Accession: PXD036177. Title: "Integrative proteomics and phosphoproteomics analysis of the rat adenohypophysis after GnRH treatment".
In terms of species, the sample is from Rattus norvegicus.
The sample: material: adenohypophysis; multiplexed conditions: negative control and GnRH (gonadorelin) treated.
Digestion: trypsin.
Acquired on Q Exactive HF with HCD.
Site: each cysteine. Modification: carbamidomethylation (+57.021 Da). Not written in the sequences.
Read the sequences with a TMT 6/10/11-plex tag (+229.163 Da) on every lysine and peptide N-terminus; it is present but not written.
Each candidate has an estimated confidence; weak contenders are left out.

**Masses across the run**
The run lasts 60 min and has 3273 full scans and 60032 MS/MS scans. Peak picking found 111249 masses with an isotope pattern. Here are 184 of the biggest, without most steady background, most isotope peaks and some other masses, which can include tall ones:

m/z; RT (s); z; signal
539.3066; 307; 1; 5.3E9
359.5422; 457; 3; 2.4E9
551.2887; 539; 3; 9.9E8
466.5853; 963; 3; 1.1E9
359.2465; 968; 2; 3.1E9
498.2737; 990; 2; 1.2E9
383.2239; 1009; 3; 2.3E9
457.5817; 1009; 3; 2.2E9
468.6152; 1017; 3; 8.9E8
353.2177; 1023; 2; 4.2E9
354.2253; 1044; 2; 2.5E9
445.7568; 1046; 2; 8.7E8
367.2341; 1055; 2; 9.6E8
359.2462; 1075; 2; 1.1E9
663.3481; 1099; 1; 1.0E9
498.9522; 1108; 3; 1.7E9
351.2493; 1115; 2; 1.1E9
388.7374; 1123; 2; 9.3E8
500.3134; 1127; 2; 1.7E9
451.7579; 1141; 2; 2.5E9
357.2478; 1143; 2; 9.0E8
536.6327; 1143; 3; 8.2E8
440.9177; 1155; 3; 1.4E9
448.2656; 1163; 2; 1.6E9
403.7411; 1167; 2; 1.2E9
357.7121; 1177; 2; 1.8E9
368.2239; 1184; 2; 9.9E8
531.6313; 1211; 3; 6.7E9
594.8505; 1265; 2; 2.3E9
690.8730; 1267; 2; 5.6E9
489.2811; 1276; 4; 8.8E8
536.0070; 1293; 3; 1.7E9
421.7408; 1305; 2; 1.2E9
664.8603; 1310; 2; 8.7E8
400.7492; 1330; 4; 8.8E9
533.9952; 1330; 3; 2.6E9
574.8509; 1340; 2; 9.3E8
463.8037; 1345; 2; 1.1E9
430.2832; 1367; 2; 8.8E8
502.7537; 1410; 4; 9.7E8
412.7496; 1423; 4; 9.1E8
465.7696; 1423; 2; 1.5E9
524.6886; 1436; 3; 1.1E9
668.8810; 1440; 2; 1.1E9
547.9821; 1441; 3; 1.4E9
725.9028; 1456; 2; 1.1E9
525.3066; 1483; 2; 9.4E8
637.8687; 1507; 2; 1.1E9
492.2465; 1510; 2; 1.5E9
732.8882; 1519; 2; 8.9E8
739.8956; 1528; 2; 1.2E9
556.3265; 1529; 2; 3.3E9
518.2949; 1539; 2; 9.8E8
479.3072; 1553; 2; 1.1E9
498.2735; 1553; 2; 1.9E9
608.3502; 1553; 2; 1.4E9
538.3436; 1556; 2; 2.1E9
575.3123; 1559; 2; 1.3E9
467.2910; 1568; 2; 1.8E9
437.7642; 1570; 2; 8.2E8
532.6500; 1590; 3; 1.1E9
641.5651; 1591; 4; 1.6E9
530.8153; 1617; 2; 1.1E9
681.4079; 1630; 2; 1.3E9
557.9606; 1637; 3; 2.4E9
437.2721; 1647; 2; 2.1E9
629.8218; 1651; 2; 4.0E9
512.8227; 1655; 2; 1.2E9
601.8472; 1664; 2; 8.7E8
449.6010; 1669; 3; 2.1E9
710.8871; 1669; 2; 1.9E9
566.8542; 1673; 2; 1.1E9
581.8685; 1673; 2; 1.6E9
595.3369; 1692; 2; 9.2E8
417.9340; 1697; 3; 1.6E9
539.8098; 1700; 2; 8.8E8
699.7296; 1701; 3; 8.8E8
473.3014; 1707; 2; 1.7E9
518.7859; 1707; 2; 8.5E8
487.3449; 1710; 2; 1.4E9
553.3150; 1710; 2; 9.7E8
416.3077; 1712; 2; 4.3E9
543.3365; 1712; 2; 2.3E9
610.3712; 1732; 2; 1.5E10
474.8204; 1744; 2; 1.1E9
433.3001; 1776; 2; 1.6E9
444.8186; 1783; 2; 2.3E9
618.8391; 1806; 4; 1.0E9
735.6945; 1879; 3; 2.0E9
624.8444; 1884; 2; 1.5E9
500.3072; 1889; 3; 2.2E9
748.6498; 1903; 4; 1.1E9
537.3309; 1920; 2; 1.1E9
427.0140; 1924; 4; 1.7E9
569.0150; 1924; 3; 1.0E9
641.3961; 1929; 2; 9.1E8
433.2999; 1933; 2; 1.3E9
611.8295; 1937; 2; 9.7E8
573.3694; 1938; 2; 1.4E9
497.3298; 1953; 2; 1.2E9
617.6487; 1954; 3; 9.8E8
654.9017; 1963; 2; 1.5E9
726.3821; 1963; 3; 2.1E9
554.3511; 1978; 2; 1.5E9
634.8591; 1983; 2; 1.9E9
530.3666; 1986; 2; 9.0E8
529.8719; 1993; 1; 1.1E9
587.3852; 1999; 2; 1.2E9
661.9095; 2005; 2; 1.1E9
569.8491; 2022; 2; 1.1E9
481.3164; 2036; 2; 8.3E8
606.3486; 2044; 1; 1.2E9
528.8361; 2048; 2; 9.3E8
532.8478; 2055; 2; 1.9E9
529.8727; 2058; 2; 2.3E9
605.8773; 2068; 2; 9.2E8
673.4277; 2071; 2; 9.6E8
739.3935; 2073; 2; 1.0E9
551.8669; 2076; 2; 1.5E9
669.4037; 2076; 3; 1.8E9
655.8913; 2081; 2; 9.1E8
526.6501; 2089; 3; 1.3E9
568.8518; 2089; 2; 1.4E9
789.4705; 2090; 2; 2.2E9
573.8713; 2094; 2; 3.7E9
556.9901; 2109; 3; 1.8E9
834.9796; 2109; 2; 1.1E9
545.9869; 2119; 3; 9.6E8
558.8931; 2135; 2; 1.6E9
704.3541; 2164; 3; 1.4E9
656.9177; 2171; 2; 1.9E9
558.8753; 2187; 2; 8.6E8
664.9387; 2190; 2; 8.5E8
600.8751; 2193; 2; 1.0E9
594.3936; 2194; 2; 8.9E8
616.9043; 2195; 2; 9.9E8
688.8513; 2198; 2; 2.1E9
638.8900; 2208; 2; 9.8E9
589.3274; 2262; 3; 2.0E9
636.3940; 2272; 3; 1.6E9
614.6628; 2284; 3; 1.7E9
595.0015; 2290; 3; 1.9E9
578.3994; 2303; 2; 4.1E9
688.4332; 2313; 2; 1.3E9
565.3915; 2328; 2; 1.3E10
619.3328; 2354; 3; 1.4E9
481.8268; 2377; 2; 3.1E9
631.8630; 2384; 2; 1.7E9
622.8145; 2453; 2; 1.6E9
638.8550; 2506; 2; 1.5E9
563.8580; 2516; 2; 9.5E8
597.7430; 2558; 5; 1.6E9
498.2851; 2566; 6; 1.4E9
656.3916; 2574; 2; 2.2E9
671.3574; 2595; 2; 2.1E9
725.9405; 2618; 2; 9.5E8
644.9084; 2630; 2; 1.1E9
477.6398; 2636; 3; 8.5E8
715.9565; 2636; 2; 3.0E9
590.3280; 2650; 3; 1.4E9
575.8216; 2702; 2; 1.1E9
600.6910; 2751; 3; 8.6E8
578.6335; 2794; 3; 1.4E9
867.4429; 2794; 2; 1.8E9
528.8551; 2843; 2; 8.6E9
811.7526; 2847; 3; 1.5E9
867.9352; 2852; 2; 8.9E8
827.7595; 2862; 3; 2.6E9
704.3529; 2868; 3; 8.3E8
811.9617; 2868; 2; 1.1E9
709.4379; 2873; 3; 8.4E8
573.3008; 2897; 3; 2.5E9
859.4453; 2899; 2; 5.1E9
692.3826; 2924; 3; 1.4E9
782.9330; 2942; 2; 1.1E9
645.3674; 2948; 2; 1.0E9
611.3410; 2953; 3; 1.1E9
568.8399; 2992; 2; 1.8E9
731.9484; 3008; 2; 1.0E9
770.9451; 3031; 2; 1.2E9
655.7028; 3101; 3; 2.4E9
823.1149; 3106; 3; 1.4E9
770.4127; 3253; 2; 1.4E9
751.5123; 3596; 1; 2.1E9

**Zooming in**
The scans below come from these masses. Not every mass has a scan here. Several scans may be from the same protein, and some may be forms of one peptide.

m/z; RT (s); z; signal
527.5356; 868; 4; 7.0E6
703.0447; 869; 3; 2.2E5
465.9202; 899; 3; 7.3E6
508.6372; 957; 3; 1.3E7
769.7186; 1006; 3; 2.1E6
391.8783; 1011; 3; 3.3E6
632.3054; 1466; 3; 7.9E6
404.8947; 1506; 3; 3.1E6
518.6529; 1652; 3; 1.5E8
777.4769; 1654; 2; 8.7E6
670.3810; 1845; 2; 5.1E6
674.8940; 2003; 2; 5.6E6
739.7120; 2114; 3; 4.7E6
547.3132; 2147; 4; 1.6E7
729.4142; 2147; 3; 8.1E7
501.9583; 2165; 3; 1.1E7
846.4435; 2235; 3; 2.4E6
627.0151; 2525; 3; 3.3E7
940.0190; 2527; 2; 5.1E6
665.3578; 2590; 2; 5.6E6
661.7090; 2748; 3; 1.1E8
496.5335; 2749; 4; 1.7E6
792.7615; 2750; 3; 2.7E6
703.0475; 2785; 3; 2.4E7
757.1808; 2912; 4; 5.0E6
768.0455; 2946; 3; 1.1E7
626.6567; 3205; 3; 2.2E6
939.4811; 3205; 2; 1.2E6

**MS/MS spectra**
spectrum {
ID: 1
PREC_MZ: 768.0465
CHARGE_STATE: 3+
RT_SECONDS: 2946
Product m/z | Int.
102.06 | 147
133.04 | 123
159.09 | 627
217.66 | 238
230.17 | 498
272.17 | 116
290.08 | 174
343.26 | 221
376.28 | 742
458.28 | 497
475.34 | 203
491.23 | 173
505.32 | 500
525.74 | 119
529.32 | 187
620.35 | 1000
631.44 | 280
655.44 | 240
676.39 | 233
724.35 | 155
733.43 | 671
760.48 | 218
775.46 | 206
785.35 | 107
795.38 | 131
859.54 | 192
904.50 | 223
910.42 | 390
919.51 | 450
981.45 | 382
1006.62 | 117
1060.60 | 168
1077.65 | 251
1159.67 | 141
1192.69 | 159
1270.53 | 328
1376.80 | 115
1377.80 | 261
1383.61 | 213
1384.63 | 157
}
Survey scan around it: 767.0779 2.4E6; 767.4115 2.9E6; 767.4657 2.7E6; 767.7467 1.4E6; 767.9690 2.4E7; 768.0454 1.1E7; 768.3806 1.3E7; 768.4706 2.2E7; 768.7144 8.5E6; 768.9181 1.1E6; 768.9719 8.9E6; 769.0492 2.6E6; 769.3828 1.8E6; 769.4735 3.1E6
Interpretation: MFSEADACELWIDEK (0.99)
Interpreted peaks: 376.28 -> y1, 505.32 -> y2, 620.35 -> y3, 733.43 -> y4, 919.51 -> y5, 724.35 -> b4, 910.42 -> b6, 981.45 -> b7, 1270.53 -> b9, 1383.61 -> b10, 290.08 -> internal CE, 102.06 -> imm. E, 133.04 -> imm. C(cam), 159.09 -> imm. W, 230.17 -> intact tag

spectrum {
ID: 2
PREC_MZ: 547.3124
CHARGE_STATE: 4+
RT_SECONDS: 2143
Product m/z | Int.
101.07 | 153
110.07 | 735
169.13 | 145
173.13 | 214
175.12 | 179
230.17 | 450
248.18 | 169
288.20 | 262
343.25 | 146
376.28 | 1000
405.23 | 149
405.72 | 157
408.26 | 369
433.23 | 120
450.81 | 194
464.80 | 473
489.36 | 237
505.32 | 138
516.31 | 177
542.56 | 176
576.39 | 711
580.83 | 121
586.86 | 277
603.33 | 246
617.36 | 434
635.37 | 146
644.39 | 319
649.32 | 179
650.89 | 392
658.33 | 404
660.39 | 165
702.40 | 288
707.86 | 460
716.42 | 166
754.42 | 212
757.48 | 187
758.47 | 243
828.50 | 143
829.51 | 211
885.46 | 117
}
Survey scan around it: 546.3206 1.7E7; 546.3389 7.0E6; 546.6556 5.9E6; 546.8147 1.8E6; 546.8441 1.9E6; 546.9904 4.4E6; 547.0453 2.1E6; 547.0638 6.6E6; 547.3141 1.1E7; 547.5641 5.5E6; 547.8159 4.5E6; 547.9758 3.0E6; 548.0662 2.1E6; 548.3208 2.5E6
Interpretation: SAASGVPYHSEVPVSLK (0.90); alternatively KNNIPFQMHTVELR at M+1 (0.05)
Interpreted peaks, taking the likeliest candidate: 376.28 -> y1, 489.36 -> y2, 576.39 -> y3, 603.33 -> b5, 702.40 -> b6, 658.33 -> b11^2+, 707.86 -> b12^2+, 649.32 -> b11-H2O^2+, 110.07 -> imm. H, 230.17 -> intact tag

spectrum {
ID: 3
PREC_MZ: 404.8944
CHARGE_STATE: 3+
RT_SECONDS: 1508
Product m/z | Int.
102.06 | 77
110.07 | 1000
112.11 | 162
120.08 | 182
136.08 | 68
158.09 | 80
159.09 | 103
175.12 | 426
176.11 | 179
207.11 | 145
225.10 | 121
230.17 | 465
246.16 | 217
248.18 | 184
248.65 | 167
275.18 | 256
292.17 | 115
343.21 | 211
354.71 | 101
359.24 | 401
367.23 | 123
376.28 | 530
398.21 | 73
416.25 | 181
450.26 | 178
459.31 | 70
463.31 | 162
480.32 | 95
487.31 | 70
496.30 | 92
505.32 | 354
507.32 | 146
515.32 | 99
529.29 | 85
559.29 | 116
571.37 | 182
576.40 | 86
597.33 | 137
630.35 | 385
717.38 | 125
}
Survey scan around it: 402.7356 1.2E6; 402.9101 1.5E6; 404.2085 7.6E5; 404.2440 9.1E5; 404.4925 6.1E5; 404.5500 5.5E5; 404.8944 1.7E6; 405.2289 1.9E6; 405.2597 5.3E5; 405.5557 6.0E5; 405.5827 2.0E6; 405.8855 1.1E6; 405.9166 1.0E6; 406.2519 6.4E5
Interpretation: WVN(+0.98)SHLAR (0.99)
Interpreted peaks: 175.12 -> y1, 246.16 -> y2, 359.24 -> y3, 496.30 -> y4, 248.65 -> y4^2+, 292.17 -> y5^2+, 416.25 -> b1, 515.32 -> b2, 630.35 -> b3, 717.38 -> b4, 158.09 -> y1-NH3, 225.10 -> internal SH, 110.07 -> imm. H, 159.09 -> imm. W, 230.17 -> intact tag

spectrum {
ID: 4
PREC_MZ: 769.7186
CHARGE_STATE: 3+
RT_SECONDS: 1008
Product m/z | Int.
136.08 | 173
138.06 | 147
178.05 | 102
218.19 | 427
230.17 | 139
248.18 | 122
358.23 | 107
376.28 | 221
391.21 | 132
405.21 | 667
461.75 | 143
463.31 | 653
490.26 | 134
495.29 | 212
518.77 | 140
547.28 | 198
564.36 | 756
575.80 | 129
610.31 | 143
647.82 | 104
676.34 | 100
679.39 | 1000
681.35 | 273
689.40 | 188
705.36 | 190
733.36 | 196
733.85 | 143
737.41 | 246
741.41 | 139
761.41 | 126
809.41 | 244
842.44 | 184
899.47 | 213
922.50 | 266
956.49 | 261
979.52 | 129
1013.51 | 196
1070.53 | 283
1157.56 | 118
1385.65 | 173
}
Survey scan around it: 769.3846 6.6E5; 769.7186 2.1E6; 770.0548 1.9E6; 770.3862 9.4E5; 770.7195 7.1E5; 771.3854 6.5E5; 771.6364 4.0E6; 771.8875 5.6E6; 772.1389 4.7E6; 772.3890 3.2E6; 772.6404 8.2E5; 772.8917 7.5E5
Interpretation: QHGEQLGGGGSGGGGYN(+0.98)TSK (0.99)
Interpreted peaks: 376.28 -> y1, 463.31 -> y2, 564.36 -> y3, 679.39 -> y4, 842.44 -> y5, 899.47 -> y6, 956.49 -> y7, 1013.51 -> y8, 1070.53 -> y9, 1157.56 -> y10, 1385.65 -> y14, 358.23 -> b1, 495.29 -> b2, 681.35 -> b4, 809.41 -> b5, 405.21 -> b5^2+, 922.50 -> b6, 461.75 -> b6^2+, 979.52 -> b7, 490.26 -> b7^2+, 518.77 -> b8^2+, 547.28 -> b9^2+, 575.80 -> b10^2+, 647.82 -> b12^2+, 676.34 -> b13^2+, 733.36 -> b15^2+, 610.31 -> b11-H2O^2+, 136.08 -> imm. Y, 230.17 -> intact tag

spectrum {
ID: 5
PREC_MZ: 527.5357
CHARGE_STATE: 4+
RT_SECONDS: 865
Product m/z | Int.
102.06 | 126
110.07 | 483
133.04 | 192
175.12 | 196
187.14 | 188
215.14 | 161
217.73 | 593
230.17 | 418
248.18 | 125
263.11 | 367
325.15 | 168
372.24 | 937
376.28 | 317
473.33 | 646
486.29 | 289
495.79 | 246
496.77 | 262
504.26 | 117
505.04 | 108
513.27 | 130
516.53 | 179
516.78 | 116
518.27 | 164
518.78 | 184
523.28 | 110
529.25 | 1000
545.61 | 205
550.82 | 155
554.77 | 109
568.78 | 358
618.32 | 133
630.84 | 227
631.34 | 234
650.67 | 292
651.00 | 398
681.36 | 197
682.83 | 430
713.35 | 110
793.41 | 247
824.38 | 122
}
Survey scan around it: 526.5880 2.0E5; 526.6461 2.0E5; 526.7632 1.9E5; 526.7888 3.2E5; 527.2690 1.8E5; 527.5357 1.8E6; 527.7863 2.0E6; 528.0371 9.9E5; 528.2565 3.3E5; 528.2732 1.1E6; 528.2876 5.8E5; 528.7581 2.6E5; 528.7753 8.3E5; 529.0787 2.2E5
Interpretation: RVTCTCEVENRPK (0.99)
Interpreted peaks: 376.28 -> y1, 473.33 -> y2, 372.24 -> y4^2+, 486.29 -> y6^2+, 550.82 -> y7^2+, 630.84 -> y8^2+, 681.36 -> y9^2+, 504.26 -> b6^2+, 568.78 -> b7^2+, 618.32 -> b8^2+, 682.83 -> b9^2+, 545.61 -> b11^3+, 523.28 -> parent-NH3^4+, 102.06 -> imm. E, 133.04 -> imm. C(cam), 230.17 -> intact tag, 631.34 -> y8^2+ M+1

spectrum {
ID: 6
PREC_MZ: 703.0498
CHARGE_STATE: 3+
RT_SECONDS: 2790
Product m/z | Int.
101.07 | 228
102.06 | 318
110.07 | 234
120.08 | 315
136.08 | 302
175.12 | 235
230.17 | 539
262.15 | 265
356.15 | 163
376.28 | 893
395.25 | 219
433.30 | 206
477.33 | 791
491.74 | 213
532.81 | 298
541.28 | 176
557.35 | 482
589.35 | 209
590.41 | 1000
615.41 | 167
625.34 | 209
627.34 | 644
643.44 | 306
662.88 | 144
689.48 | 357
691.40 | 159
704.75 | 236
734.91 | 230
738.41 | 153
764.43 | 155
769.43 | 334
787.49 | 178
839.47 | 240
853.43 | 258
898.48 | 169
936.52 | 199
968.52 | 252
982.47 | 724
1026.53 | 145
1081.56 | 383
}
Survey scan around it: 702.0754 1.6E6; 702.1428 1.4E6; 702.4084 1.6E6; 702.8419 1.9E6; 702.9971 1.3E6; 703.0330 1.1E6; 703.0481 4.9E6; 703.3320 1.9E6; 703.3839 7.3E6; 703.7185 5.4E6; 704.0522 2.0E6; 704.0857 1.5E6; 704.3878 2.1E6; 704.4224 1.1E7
Interpretation: IVDPDEQLETLHEALR (0.99)
Interpreted peaks: 175.12 -> y1, 625.34 -> y5, 839.47 -> y7, 968.52 -> y8, 557.35 -> b3, 769.43 -> b5, 1026.53 -> b7, 101.07 -> imm. Q, 102.06 -> imm. E, 110.07 -> imm. H, 230.17 -> intact tag

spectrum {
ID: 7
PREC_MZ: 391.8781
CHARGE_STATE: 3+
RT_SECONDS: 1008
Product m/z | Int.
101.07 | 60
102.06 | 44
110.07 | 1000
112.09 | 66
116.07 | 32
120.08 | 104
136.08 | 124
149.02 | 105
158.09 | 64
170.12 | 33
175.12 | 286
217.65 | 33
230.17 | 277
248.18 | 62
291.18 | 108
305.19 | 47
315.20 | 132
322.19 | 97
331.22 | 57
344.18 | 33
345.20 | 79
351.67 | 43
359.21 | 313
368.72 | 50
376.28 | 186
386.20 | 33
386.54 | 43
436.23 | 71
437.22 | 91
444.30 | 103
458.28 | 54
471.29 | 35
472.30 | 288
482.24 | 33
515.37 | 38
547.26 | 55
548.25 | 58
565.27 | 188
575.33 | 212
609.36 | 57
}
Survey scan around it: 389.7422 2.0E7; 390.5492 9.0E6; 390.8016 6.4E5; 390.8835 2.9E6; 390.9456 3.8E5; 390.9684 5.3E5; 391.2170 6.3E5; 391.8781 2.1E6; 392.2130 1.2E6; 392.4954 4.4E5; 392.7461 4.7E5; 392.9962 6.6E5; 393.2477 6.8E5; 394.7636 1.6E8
Interpretation: EIHQFN(+0.98)R (0.95)
Interpreted peaks: 175.12 -> y1, 437.22 -> y3, 565.27 -> y4, 351.67 -> y5^2+, 359.21 -> b1, 472.30 -> b2, 609.36 -> b3, 305.19 -> b3^2+, 158.09 -> y1-NH3, 547.26 -> y4-H2O, 548.25 -> y4-NH3, 331.22 -> a1, 444.30 -> a2, 386.20 -> parent-NH3^3+, 101.07 -> imm. Q, 102.06 -> imm. E, 110.07 -> imm. H, 112.09 -> imm. R-NH3, 120.08 -> imm. F, 230.17 -> intact tag, 386.54 -> parent-NH3^3+ M+1

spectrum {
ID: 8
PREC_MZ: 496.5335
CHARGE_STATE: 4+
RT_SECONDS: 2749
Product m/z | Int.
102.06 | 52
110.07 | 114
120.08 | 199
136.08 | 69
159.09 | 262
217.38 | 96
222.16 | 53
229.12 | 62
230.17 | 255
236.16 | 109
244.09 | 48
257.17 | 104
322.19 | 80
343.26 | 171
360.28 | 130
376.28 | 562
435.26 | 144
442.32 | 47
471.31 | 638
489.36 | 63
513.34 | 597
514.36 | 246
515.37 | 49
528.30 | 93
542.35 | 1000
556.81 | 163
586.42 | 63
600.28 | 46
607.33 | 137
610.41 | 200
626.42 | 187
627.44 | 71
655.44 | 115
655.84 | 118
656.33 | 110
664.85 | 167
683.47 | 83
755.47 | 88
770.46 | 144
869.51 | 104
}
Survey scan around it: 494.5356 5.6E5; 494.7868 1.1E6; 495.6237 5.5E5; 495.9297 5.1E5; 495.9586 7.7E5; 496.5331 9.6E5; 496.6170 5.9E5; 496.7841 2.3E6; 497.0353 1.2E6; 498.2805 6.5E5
Interpretation: LQALDTGWNELHK (0.99)
Interpreted peaks: 376.28 -> y1, 513.34 -> y2, 257.17 -> y2^2+, 626.42 -> y3, 755.47 -> y4, 869.51 -> y5, 435.26 -> y5^2+, 528.30 -> y6^2+, 556.81 -> y7^2+, 607.33 -> y8^2+, 664.85 -> y9^2+, 343.26 -> b1, 471.31 -> b2, 542.35 -> b3, 655.44 -> b4, 770.46 -> b5, 655.84 -> y9-H2O^2+, 656.33 -> y9-NH3^2+, 514.36 -> a3, 627.44 -> a4, 229.12 -> internal LD, 102.06 -> imm. E, 110.07 -> imm. H, 159.09 -> imm. W, 230.17 -> intact tag

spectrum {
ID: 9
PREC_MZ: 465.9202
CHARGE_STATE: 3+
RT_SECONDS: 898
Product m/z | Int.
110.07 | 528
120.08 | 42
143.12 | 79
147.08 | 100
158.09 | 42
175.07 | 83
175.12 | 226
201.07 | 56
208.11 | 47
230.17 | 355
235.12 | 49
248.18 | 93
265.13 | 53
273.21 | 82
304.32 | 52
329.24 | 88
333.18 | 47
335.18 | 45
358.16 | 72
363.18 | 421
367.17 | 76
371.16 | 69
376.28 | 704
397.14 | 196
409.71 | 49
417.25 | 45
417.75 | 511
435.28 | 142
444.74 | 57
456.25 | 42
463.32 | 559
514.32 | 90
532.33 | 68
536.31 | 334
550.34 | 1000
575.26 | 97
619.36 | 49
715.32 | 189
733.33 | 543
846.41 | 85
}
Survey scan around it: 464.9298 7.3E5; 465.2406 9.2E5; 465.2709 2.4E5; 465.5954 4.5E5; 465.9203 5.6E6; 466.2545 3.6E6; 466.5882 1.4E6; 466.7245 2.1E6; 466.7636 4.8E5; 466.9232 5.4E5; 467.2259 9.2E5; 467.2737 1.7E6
Interpretation: unknown

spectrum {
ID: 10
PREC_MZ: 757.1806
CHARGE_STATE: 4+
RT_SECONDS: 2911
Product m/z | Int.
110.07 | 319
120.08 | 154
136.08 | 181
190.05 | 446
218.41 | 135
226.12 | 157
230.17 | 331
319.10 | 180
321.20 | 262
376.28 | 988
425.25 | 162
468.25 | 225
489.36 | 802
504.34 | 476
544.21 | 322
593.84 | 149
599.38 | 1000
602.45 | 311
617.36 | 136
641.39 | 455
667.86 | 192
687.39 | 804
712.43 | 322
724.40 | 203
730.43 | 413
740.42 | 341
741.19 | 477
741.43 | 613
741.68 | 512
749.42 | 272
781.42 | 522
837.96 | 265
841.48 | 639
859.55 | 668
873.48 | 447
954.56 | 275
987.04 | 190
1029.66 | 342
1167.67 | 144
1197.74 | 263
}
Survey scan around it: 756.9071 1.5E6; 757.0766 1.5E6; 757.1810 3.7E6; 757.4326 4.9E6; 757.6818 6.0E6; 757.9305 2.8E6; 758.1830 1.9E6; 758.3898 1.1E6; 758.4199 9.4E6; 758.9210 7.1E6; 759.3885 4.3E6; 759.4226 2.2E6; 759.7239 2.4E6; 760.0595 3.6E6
Interpretation: M(+15.99)KDLEENLNIAINVIEAHQK (0.99)
Interpreted peaks: 376.28 -> y1, 504.34 -> y2, 641.39 -> y3, 321.20 -> y3^2+, 712.43 -> y4, 841.48 -> y5, 954.56 -> y6, 1167.67 -> y8, 425.25 -> b3^2+, 667.86 -> b7^2+, 724.40 -> b8^2+, 781.42 -> b9^2+, 837.96 -> b10^2+, 873.48 -> b11^2+, 987.04 -> b13^2+, 741.19 -> parent-CH4SO^4+, 110.07 -> imm. H, 230.17 -> intact tag, 741.43 -> parent-CH4SO^4+ M+1, 741.68 -> parent-CH4SO^4+ M+2

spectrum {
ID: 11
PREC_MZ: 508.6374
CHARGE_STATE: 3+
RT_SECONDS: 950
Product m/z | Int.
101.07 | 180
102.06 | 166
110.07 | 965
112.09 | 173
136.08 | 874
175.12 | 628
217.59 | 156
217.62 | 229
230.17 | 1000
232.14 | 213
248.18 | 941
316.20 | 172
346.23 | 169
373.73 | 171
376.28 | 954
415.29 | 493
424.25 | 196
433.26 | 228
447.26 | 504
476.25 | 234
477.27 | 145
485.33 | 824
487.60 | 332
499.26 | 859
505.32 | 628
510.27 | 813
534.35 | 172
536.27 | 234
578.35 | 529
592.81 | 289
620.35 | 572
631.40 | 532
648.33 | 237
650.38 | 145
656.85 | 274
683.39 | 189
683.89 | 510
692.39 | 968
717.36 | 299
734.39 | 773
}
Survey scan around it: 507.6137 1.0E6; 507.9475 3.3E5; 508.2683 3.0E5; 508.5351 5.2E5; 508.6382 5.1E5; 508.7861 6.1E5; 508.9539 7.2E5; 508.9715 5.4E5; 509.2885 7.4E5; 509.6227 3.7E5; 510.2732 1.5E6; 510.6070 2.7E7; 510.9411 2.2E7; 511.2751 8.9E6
Interpretation: RPPSPEPSAK (0.90)
Interpreted peaks: 376.28 -> y1, 534.35 -> y3, 631.40 -> y4, 316.20 -> y4^2+, 447.26 -> b6^2+, 650.38 -> b4-NH3, 102.06 -> imm. E, 112.09 -> imm. R-NH3, 230.17 -> intact tag

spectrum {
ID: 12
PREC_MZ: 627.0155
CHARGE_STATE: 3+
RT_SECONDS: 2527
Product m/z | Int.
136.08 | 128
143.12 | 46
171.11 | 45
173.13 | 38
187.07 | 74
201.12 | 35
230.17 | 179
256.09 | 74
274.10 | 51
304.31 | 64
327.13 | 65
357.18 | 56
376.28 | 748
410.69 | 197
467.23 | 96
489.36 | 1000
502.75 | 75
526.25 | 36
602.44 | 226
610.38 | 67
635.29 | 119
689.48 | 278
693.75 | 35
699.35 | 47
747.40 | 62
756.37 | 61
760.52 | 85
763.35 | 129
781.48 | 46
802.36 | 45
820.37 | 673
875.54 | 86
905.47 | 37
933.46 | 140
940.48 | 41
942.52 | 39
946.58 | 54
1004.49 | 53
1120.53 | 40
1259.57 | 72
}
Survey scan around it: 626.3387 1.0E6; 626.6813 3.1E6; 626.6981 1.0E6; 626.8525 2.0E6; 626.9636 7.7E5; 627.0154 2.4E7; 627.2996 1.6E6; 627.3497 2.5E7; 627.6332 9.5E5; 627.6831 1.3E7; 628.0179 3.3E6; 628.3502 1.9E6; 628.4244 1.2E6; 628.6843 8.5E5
Interpretation: M(+15.99)EEQGLADASLLK (0.99)
Interpreted peaks: 376.28 -> y1, 489.36 -> y2, 602.44 -> y3, 689.48 -> y4, 760.52 -> y5, 875.54 -> y6, 946.58 -> y7, 635.29 -> b3, 763.35 -> b4, 820.37 -> b5, 933.46 -> b6, 1004.49 -> b7, 699.35 -> b4-CH4SO, 756.37 -> b5-CH4SO, 802.36 -> b5-H2O, 1259.57 -> b10-H2O, 143.12 -> internal GL-CO, 171.11 -> internal GL, 173.13 -> internal SL-CO, 187.07 -> internal AD, 201.12 -> internal SL, 256.09 -> internal DAS-H2O, 274.10 -> internal DAS, 357.18 -> internal GLAD, 230.17 -> intact tag

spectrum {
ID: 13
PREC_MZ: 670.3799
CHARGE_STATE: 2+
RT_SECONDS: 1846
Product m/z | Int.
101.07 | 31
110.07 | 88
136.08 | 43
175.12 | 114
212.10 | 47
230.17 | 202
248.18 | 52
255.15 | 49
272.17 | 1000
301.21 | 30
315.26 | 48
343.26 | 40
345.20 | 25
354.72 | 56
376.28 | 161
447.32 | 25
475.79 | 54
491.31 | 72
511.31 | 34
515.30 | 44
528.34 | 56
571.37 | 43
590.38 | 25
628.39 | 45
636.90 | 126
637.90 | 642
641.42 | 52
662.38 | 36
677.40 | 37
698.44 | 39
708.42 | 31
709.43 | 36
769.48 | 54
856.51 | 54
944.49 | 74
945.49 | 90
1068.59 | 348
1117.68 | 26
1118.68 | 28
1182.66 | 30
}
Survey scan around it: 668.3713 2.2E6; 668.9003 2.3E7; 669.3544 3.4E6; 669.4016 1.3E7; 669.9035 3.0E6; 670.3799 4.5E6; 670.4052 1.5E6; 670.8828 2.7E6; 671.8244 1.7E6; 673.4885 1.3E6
Interpretation: AGGLLGASPDPR (0.99)
Interpreted peaks: 175.12 -> y1, 272.17 -> y2, 301.21 -> b1, 528.34 -> b4, 641.42 -> b5, 698.44 -> b6, 769.48 -> b7, 856.51 -> b8, 1068.59 -> b10, 255.15 -> y2-NH3, 230.17 -> intact tag

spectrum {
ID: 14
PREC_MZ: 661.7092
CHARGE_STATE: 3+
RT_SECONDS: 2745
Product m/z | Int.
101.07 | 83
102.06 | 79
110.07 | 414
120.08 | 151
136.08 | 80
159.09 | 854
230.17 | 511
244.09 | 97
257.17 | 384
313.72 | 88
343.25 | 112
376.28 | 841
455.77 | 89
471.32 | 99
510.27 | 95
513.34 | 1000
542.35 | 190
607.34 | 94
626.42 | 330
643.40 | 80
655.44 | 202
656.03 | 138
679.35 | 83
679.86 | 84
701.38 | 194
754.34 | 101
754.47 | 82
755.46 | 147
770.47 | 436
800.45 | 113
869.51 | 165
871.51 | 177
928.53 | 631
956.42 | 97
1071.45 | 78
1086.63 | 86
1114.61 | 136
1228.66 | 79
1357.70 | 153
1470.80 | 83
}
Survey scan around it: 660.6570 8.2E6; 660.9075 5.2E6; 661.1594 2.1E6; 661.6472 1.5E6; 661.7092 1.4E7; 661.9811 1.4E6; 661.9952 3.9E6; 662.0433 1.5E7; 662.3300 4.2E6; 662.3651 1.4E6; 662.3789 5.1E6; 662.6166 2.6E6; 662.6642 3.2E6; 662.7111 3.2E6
Same neutral mass as scan 8, at another charge and at about the same time. Recurring here: scan 8's b5, y1, y2, y2^2+, y3, y4, y5 and y8^2+.
Interpretation: LQALDTGWNELHK (0.99)
Interpreted peaks: 376.28 -> y1, 513.34 -> y2, 257.17 -> y2^2+, 626.42 -> y3, 313.72 -> y3^2+, 755.46 -> y4, 869.51 -> y5, 607.34 -> y8^2+, 343.25 -> b1, 471.32 -> b2, 542.35 -> b3, 655.44 -> b4, 770.47 -> b5, 871.51 -> b6, 928.53 -> b7, 1114.61 -> b8, 1228.66 -> b9, 1357.70 -> b10, 1470.80 -> b11, 656.03 -> parent-NH3^3+, 244.09 -> internal NE, 101.07 -> imm. Q, 102.06 -> imm. E, 110.07 -> imm. H, 159.09 -> imm. W, 230.17 -> intact tag

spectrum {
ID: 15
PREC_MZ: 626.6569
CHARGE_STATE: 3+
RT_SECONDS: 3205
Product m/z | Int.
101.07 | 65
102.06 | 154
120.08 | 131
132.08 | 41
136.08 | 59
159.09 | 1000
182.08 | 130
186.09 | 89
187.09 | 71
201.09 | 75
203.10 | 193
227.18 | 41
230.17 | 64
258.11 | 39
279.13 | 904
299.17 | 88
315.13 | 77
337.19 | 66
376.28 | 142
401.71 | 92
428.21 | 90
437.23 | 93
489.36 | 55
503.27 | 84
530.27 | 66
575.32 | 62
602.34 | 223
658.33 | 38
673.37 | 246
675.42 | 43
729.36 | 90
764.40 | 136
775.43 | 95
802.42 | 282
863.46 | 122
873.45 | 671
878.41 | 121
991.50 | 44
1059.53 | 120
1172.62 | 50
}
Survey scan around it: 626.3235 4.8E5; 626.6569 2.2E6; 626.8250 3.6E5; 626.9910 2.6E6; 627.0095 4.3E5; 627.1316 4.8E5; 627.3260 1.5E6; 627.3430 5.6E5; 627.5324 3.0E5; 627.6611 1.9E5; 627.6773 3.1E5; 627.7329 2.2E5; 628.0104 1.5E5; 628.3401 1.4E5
Interpretation: DASVAEAWLLGQEPY (0.99)
Interpreted peaks: 182.08 -> y1, 279.13 -> y2, 503.27 -> b3, 602.34 -> b4, 673.37 -> b5, 802.42 -> b6, 873.45 -> b7, 1059.53 -> b8, 1172.62 -> b9, 186.09 -> internal GQ, 201.09 -> internal AE, 227.18 -> internal LL, 258.11 -> internal QE, 299.17 -> internal LGQ, 315.13 -> internal GQE, 428.21 -> internal LGQE, 101.07 -> imm. Q, 102.06 -> imm. E, 136.08 -> imm. Y, 159.09 -> imm. W, 230.17 -> intact tag

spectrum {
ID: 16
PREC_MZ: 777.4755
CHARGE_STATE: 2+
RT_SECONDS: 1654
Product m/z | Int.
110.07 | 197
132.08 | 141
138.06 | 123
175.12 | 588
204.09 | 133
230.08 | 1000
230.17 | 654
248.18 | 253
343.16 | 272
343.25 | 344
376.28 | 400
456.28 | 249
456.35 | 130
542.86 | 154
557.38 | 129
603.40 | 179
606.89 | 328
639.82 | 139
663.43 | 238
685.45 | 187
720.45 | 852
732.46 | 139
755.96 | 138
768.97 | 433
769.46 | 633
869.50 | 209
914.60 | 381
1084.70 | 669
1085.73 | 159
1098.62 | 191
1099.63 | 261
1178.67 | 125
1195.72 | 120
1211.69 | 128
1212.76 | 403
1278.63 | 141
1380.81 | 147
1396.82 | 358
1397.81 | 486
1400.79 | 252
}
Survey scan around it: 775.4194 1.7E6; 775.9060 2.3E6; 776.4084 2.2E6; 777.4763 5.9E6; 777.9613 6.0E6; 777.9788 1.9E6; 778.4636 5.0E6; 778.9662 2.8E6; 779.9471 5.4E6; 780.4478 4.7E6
Interpretation: LLTQHENIK (0.99)
Interpreted peaks: 376.28 -> y1, 603.40 -> y3, 732.46 -> y4, 869.50 -> y5, 1098.62 -> y7, 1211.69 -> y8, 343.25 -> b1, 557.38 -> b3, 685.45 -> b4, 1178.67 -> b8, 768.97 -> parent-NH3^2+, 110.07 -> imm. H, 230.17 -> intact tag, 1099.63 -> y7 M+1

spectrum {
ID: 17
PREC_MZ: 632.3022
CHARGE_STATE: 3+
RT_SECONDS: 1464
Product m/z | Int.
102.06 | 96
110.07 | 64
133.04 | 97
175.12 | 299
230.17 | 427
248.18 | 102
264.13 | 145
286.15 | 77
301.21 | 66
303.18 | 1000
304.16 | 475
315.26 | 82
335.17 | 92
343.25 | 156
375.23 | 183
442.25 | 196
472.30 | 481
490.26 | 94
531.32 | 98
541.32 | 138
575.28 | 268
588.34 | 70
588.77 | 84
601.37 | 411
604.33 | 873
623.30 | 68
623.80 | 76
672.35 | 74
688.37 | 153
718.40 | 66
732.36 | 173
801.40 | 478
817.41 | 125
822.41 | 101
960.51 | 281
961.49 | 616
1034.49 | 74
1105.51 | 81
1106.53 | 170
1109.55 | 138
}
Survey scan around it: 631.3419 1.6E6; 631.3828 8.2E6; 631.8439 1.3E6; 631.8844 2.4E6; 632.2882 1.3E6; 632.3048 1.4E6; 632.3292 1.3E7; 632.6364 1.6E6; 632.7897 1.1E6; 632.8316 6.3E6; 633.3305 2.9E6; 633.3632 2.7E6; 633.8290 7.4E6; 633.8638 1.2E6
Interpretation: NACIECSVNQN(+0.98)SIR (0.80)
Interpreted peaks: 175.12 -> y1, 375.23 -> y3, 490.26 -> y4, 732.36 -> y6, 575.28 -> b3, 688.37 -> b4, 817.41 -> b5, 102.06 -> imm. E, 133.04 -> imm. C(cam), 230.17 -> intact tag

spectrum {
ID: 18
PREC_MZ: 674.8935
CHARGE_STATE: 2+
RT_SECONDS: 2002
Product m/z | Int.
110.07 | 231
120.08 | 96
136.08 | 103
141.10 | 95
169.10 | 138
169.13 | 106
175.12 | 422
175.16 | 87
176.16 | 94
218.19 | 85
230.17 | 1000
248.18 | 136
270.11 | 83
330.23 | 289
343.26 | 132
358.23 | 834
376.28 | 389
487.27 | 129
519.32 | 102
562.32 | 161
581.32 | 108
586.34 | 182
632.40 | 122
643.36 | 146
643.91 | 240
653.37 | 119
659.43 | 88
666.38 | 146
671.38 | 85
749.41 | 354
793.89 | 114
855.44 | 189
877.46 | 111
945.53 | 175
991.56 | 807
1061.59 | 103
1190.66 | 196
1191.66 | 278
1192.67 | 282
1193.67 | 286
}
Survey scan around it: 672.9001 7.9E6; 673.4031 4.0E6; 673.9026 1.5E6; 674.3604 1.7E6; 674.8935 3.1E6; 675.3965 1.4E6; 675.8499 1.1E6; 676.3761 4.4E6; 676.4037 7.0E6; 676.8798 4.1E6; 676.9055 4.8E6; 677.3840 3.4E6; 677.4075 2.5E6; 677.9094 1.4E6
Interpretation: QPGTYTLALR (0.90)
Interpreted peaks: 175.12 -> y1, 991.56 -> y9, 358.23 -> b1, 877.46 -> b6, 1061.59 -> b8, 330.23 -> a1, 666.38 -> parent-NH3^2+, 136.08 -> imm. Y, 230.17 -> intact tag

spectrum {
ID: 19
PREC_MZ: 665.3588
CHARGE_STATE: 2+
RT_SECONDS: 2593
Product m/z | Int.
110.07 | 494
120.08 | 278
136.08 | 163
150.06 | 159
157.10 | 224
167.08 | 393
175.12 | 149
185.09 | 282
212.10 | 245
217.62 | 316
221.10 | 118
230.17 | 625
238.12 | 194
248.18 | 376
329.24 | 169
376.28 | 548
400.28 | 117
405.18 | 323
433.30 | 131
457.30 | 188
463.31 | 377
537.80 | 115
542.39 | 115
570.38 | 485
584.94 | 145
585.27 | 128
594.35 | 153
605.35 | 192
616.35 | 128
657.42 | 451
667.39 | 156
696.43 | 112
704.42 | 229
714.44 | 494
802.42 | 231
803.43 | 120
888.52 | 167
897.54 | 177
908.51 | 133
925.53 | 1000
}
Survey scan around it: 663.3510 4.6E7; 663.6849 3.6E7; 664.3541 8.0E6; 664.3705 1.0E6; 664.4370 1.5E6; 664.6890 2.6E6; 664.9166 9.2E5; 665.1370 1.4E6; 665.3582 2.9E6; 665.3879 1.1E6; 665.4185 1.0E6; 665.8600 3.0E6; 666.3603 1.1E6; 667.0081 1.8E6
Interpretation: GIGLSGPNPSAM (0.99)
Interpreted peaks: 150.06 -> y1, 221.10 -> y2, 405.18 -> y4, 400.28 -> b2, 457.30 -> b3, 570.38 -> b4, 657.42 -> b5, 714.44 -> b6, 925.53 -> b8, 696.43 -> b6-H2O, 908.51 -> b8-NH3, 542.39 -> a4, 897.54 -> a8, 230.17 -> intact tag

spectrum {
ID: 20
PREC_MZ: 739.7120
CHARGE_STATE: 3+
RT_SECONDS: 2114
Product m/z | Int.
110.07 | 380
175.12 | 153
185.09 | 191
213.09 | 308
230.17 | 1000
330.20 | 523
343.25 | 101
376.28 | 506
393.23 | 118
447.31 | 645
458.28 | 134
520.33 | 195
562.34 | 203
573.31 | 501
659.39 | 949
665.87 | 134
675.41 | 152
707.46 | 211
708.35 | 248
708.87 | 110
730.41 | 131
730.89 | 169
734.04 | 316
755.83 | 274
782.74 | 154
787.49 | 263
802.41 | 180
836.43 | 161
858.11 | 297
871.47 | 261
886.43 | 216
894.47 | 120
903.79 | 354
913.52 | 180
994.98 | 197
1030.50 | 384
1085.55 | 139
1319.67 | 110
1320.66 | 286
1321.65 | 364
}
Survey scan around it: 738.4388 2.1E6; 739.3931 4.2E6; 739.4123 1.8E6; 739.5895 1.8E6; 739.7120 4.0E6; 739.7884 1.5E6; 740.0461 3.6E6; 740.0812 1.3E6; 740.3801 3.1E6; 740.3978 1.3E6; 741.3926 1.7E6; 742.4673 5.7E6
Interpretation: NLTEDNSQNQDFIAK with a sodium ion in place of a proton (+21.982 Da); the site is not settled (0.40)
Interpreted peaks: 376.28 -> y1, 447.31 -> y2, 707.46 -> y4, 708.35 -> y10^2+, 802.41 -> b5, 734.04 -> parent-NH3^3+, 230.17 -> intact tag

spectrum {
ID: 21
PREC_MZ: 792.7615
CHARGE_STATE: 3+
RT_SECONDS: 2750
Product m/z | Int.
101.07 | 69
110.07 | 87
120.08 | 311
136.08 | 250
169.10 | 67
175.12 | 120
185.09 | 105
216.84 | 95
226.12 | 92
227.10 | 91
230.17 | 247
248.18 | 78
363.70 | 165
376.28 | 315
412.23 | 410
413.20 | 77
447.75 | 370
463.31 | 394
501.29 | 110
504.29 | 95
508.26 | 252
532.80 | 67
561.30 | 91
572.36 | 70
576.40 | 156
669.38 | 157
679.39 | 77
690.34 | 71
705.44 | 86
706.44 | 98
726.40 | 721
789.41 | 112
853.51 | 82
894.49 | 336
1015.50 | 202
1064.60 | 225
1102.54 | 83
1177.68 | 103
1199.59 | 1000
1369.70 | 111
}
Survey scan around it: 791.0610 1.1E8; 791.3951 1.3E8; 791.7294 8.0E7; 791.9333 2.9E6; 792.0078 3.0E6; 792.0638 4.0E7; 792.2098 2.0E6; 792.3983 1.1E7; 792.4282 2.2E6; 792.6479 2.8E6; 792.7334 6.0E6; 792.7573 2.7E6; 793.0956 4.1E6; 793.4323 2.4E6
Interpretation: AEAPAGPALGLPSPEVESGLER (0.99)
Interpreted peaks: 175.12 -> y1, 561.30 -> y5, 690.34 -> y6, 789.41 -> y7, 1015.50 -> y9, 508.26 -> y9^2+, 1102.54 -> y10, 1199.59 -> y11, 1369.70 -> y13, 669.38 -> b5, 726.40 -> b6, 894.49 -> b8, 1064.60 -> b10, 1177.68 -> b11, 169.10 -> internal AP, 185.09 -> internal PS, 226.12 -> internal PAG, 227.10 -> internal PE, 230.17 -> intact tag

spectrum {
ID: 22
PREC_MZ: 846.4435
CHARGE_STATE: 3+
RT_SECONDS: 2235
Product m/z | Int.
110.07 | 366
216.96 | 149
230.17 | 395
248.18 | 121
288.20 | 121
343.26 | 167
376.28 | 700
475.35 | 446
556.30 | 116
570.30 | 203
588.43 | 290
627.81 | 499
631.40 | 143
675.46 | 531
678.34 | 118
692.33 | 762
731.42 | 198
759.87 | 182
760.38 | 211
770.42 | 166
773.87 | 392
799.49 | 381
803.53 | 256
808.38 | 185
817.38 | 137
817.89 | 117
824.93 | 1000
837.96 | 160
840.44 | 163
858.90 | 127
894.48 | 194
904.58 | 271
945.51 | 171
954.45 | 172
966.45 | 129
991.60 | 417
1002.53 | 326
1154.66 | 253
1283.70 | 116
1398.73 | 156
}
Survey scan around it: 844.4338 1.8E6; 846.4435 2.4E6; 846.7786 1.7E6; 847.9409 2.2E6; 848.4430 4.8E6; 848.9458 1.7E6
Interpretation: IVSSN(+0.98)DVGHDEYSTQSLVK (0.95)
Interpreted peaks: 376.28 -> y1, 475.35 -> y2, 588.43 -> y3, 675.46 -> y4, 803.53 -> y5, 904.58 -> y6, 991.60 -> y7, 1154.66 -> y8, 1283.70 -> y9, 1398.73 -> y10, 343.26 -> b1, 731.42 -> b5, 945.51 -> b7, 1002.53 -> b8, 570.30 -> b9^2+, 627.81 -> b10^2+, 692.33 -> b11^2+, 773.87 -> b12^2+, 817.38 -> b13^2+, 808.38 -> b13-H2O^2+, 858.90 -> b14-H2O^2+, 966.45 -> b16-H2O^2+, 840.44 -> parent-H2O^3+, 110.07 -> imm. H, 230.17 -> intact tag

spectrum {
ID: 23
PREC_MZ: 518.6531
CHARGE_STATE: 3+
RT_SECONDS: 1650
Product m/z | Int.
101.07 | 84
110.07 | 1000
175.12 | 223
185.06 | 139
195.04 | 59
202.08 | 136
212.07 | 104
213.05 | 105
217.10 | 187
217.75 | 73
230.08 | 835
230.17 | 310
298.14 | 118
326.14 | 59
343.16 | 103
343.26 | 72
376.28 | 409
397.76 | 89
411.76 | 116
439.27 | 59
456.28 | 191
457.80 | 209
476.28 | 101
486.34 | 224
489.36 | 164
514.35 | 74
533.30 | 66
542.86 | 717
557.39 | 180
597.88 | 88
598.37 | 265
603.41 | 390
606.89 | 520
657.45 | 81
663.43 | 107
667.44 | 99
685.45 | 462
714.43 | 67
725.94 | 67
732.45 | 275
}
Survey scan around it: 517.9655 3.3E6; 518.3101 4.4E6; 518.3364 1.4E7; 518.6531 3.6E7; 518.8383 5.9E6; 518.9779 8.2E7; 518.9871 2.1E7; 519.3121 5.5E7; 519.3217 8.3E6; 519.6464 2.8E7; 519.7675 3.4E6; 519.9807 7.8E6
Same neutral mass as scan 16, in a different charge state and at about the same time. Recurring here: that scan's b1, b3, b4, y1, y3 and y4.
Interpretation: LLTQHENIK (0.99)
Interpreted peaks: 376.28 -> y1, 489.36 -> y2, 603.41 -> y3, 732.45 -> y4, 343.26 -> b1, 557.39 -> b3, 685.45 -> b4, 411.76 -> b5^2+, 476.28 -> b6^2+, 533.30 -> b7^2+, 714.43 -> y4-H2O, 667.44 -> b4-H2O, 657.45 -> a4, 101.07 -> imm. Q, 110.07 -> imm. H, 230.17 -> intact tag

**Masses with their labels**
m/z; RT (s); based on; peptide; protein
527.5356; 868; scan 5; RVTCTCEVENRPK; Chn3
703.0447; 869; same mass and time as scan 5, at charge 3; RVTCTCEVENRPK; Chn3
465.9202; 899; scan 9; not assigned; -
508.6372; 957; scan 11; RPPSPEPSAK; Sptbn1
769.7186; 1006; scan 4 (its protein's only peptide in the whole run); QHGEQLGGGGSGGGGYN(+0.98)TSK; Pum1 (rests on one peptide)
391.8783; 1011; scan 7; EIHQFN(+0.98)R; Sptbn1
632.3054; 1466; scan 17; NACIECSVNQN(+0.98)SIR (uncertain); Atxn10, if the peptide is right
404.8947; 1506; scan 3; WVN(+0.98)SHLAR; Sptbn1
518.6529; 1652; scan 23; LLTQHENIK; Sptbn1
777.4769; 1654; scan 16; LLTQHENIK; Sptbn1
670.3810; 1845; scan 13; AGGLLGASPDPR; Derpc
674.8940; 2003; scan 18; QPGTYTLALR; Chn3
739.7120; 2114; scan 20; NLTEDNSQNQDFIAK with a sodium ion in place of a proton (+21.982 Da) (unlocalised) (only a guess); Atxn10, if the peptide is right
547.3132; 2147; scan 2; SAASGVPYHSEVPVSLK; Sptbn1
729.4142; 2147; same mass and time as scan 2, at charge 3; SAASGVPYHSEVPVSLK; Sptbn1
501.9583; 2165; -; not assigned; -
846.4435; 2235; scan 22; IVSSN(+0.98)DVGHDEYSTQSLVK; Sptbn1
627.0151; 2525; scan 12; M(+15.99)EEQGLADASLLK; Atxn10
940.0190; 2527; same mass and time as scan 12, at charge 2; M(+15.99)EEQGLADASLLK; Atxn10
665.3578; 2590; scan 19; GIGLSGPNPSAM; Derpc
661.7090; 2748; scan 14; LQALDTGWNELHK; Sptbn1
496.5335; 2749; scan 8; LQALDTGWNELHK; Sptbn1
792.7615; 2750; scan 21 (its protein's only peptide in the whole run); AEAPAGPALGLPSPEVESGLER; Ncbp3 (rests on one peptide)
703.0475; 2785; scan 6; IVDPDEQLETLHEALR; Chn3
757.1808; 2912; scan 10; M(+15.99)KDLEENLNIAINVIEAHQK; Atxn10
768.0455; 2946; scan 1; MFSEADACELWIDEK; Sptbn1
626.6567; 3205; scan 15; DASVAEAWLLGQEPY; Sptbn1
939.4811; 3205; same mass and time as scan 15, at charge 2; DASVAEAWLLGQEPY; Sptbn1

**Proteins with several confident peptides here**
- Scans 1, 2, 3, 7, 8, 11, 14, 15, 16, 22 and 23: 9 peptides of Spectrin beta chain (Sptbn1, A6JQC5). These scans cover residues 63-70, 766-784, 854-868, 1100-1108, 1144-1156, 1486-1492, 2025-2039, 2099-2108 and 2241-2257 of its 2363 residues.
- Scans 5, 6 and 18: 3 peptides of Chimaerin (Chn3, A0ABK0KWI1). These scans cover residues 49-61, 95-104 and 386-401 of its 476 residues.
- Scans 10 and 12: 2 peptides of Ataxin-10 (Atxn10, Q9ER24). These scans cover residues 190-209 and 439-451 of its 475 residues. Scans 17 and 20 may belong here too.
- Scans 13 and 19: 2 peptides of Decreased expression in renal and prostate cancer protein (Derpc, B2RYL1). These scans cover residues 153-164 and 327-338 of its 533 residues.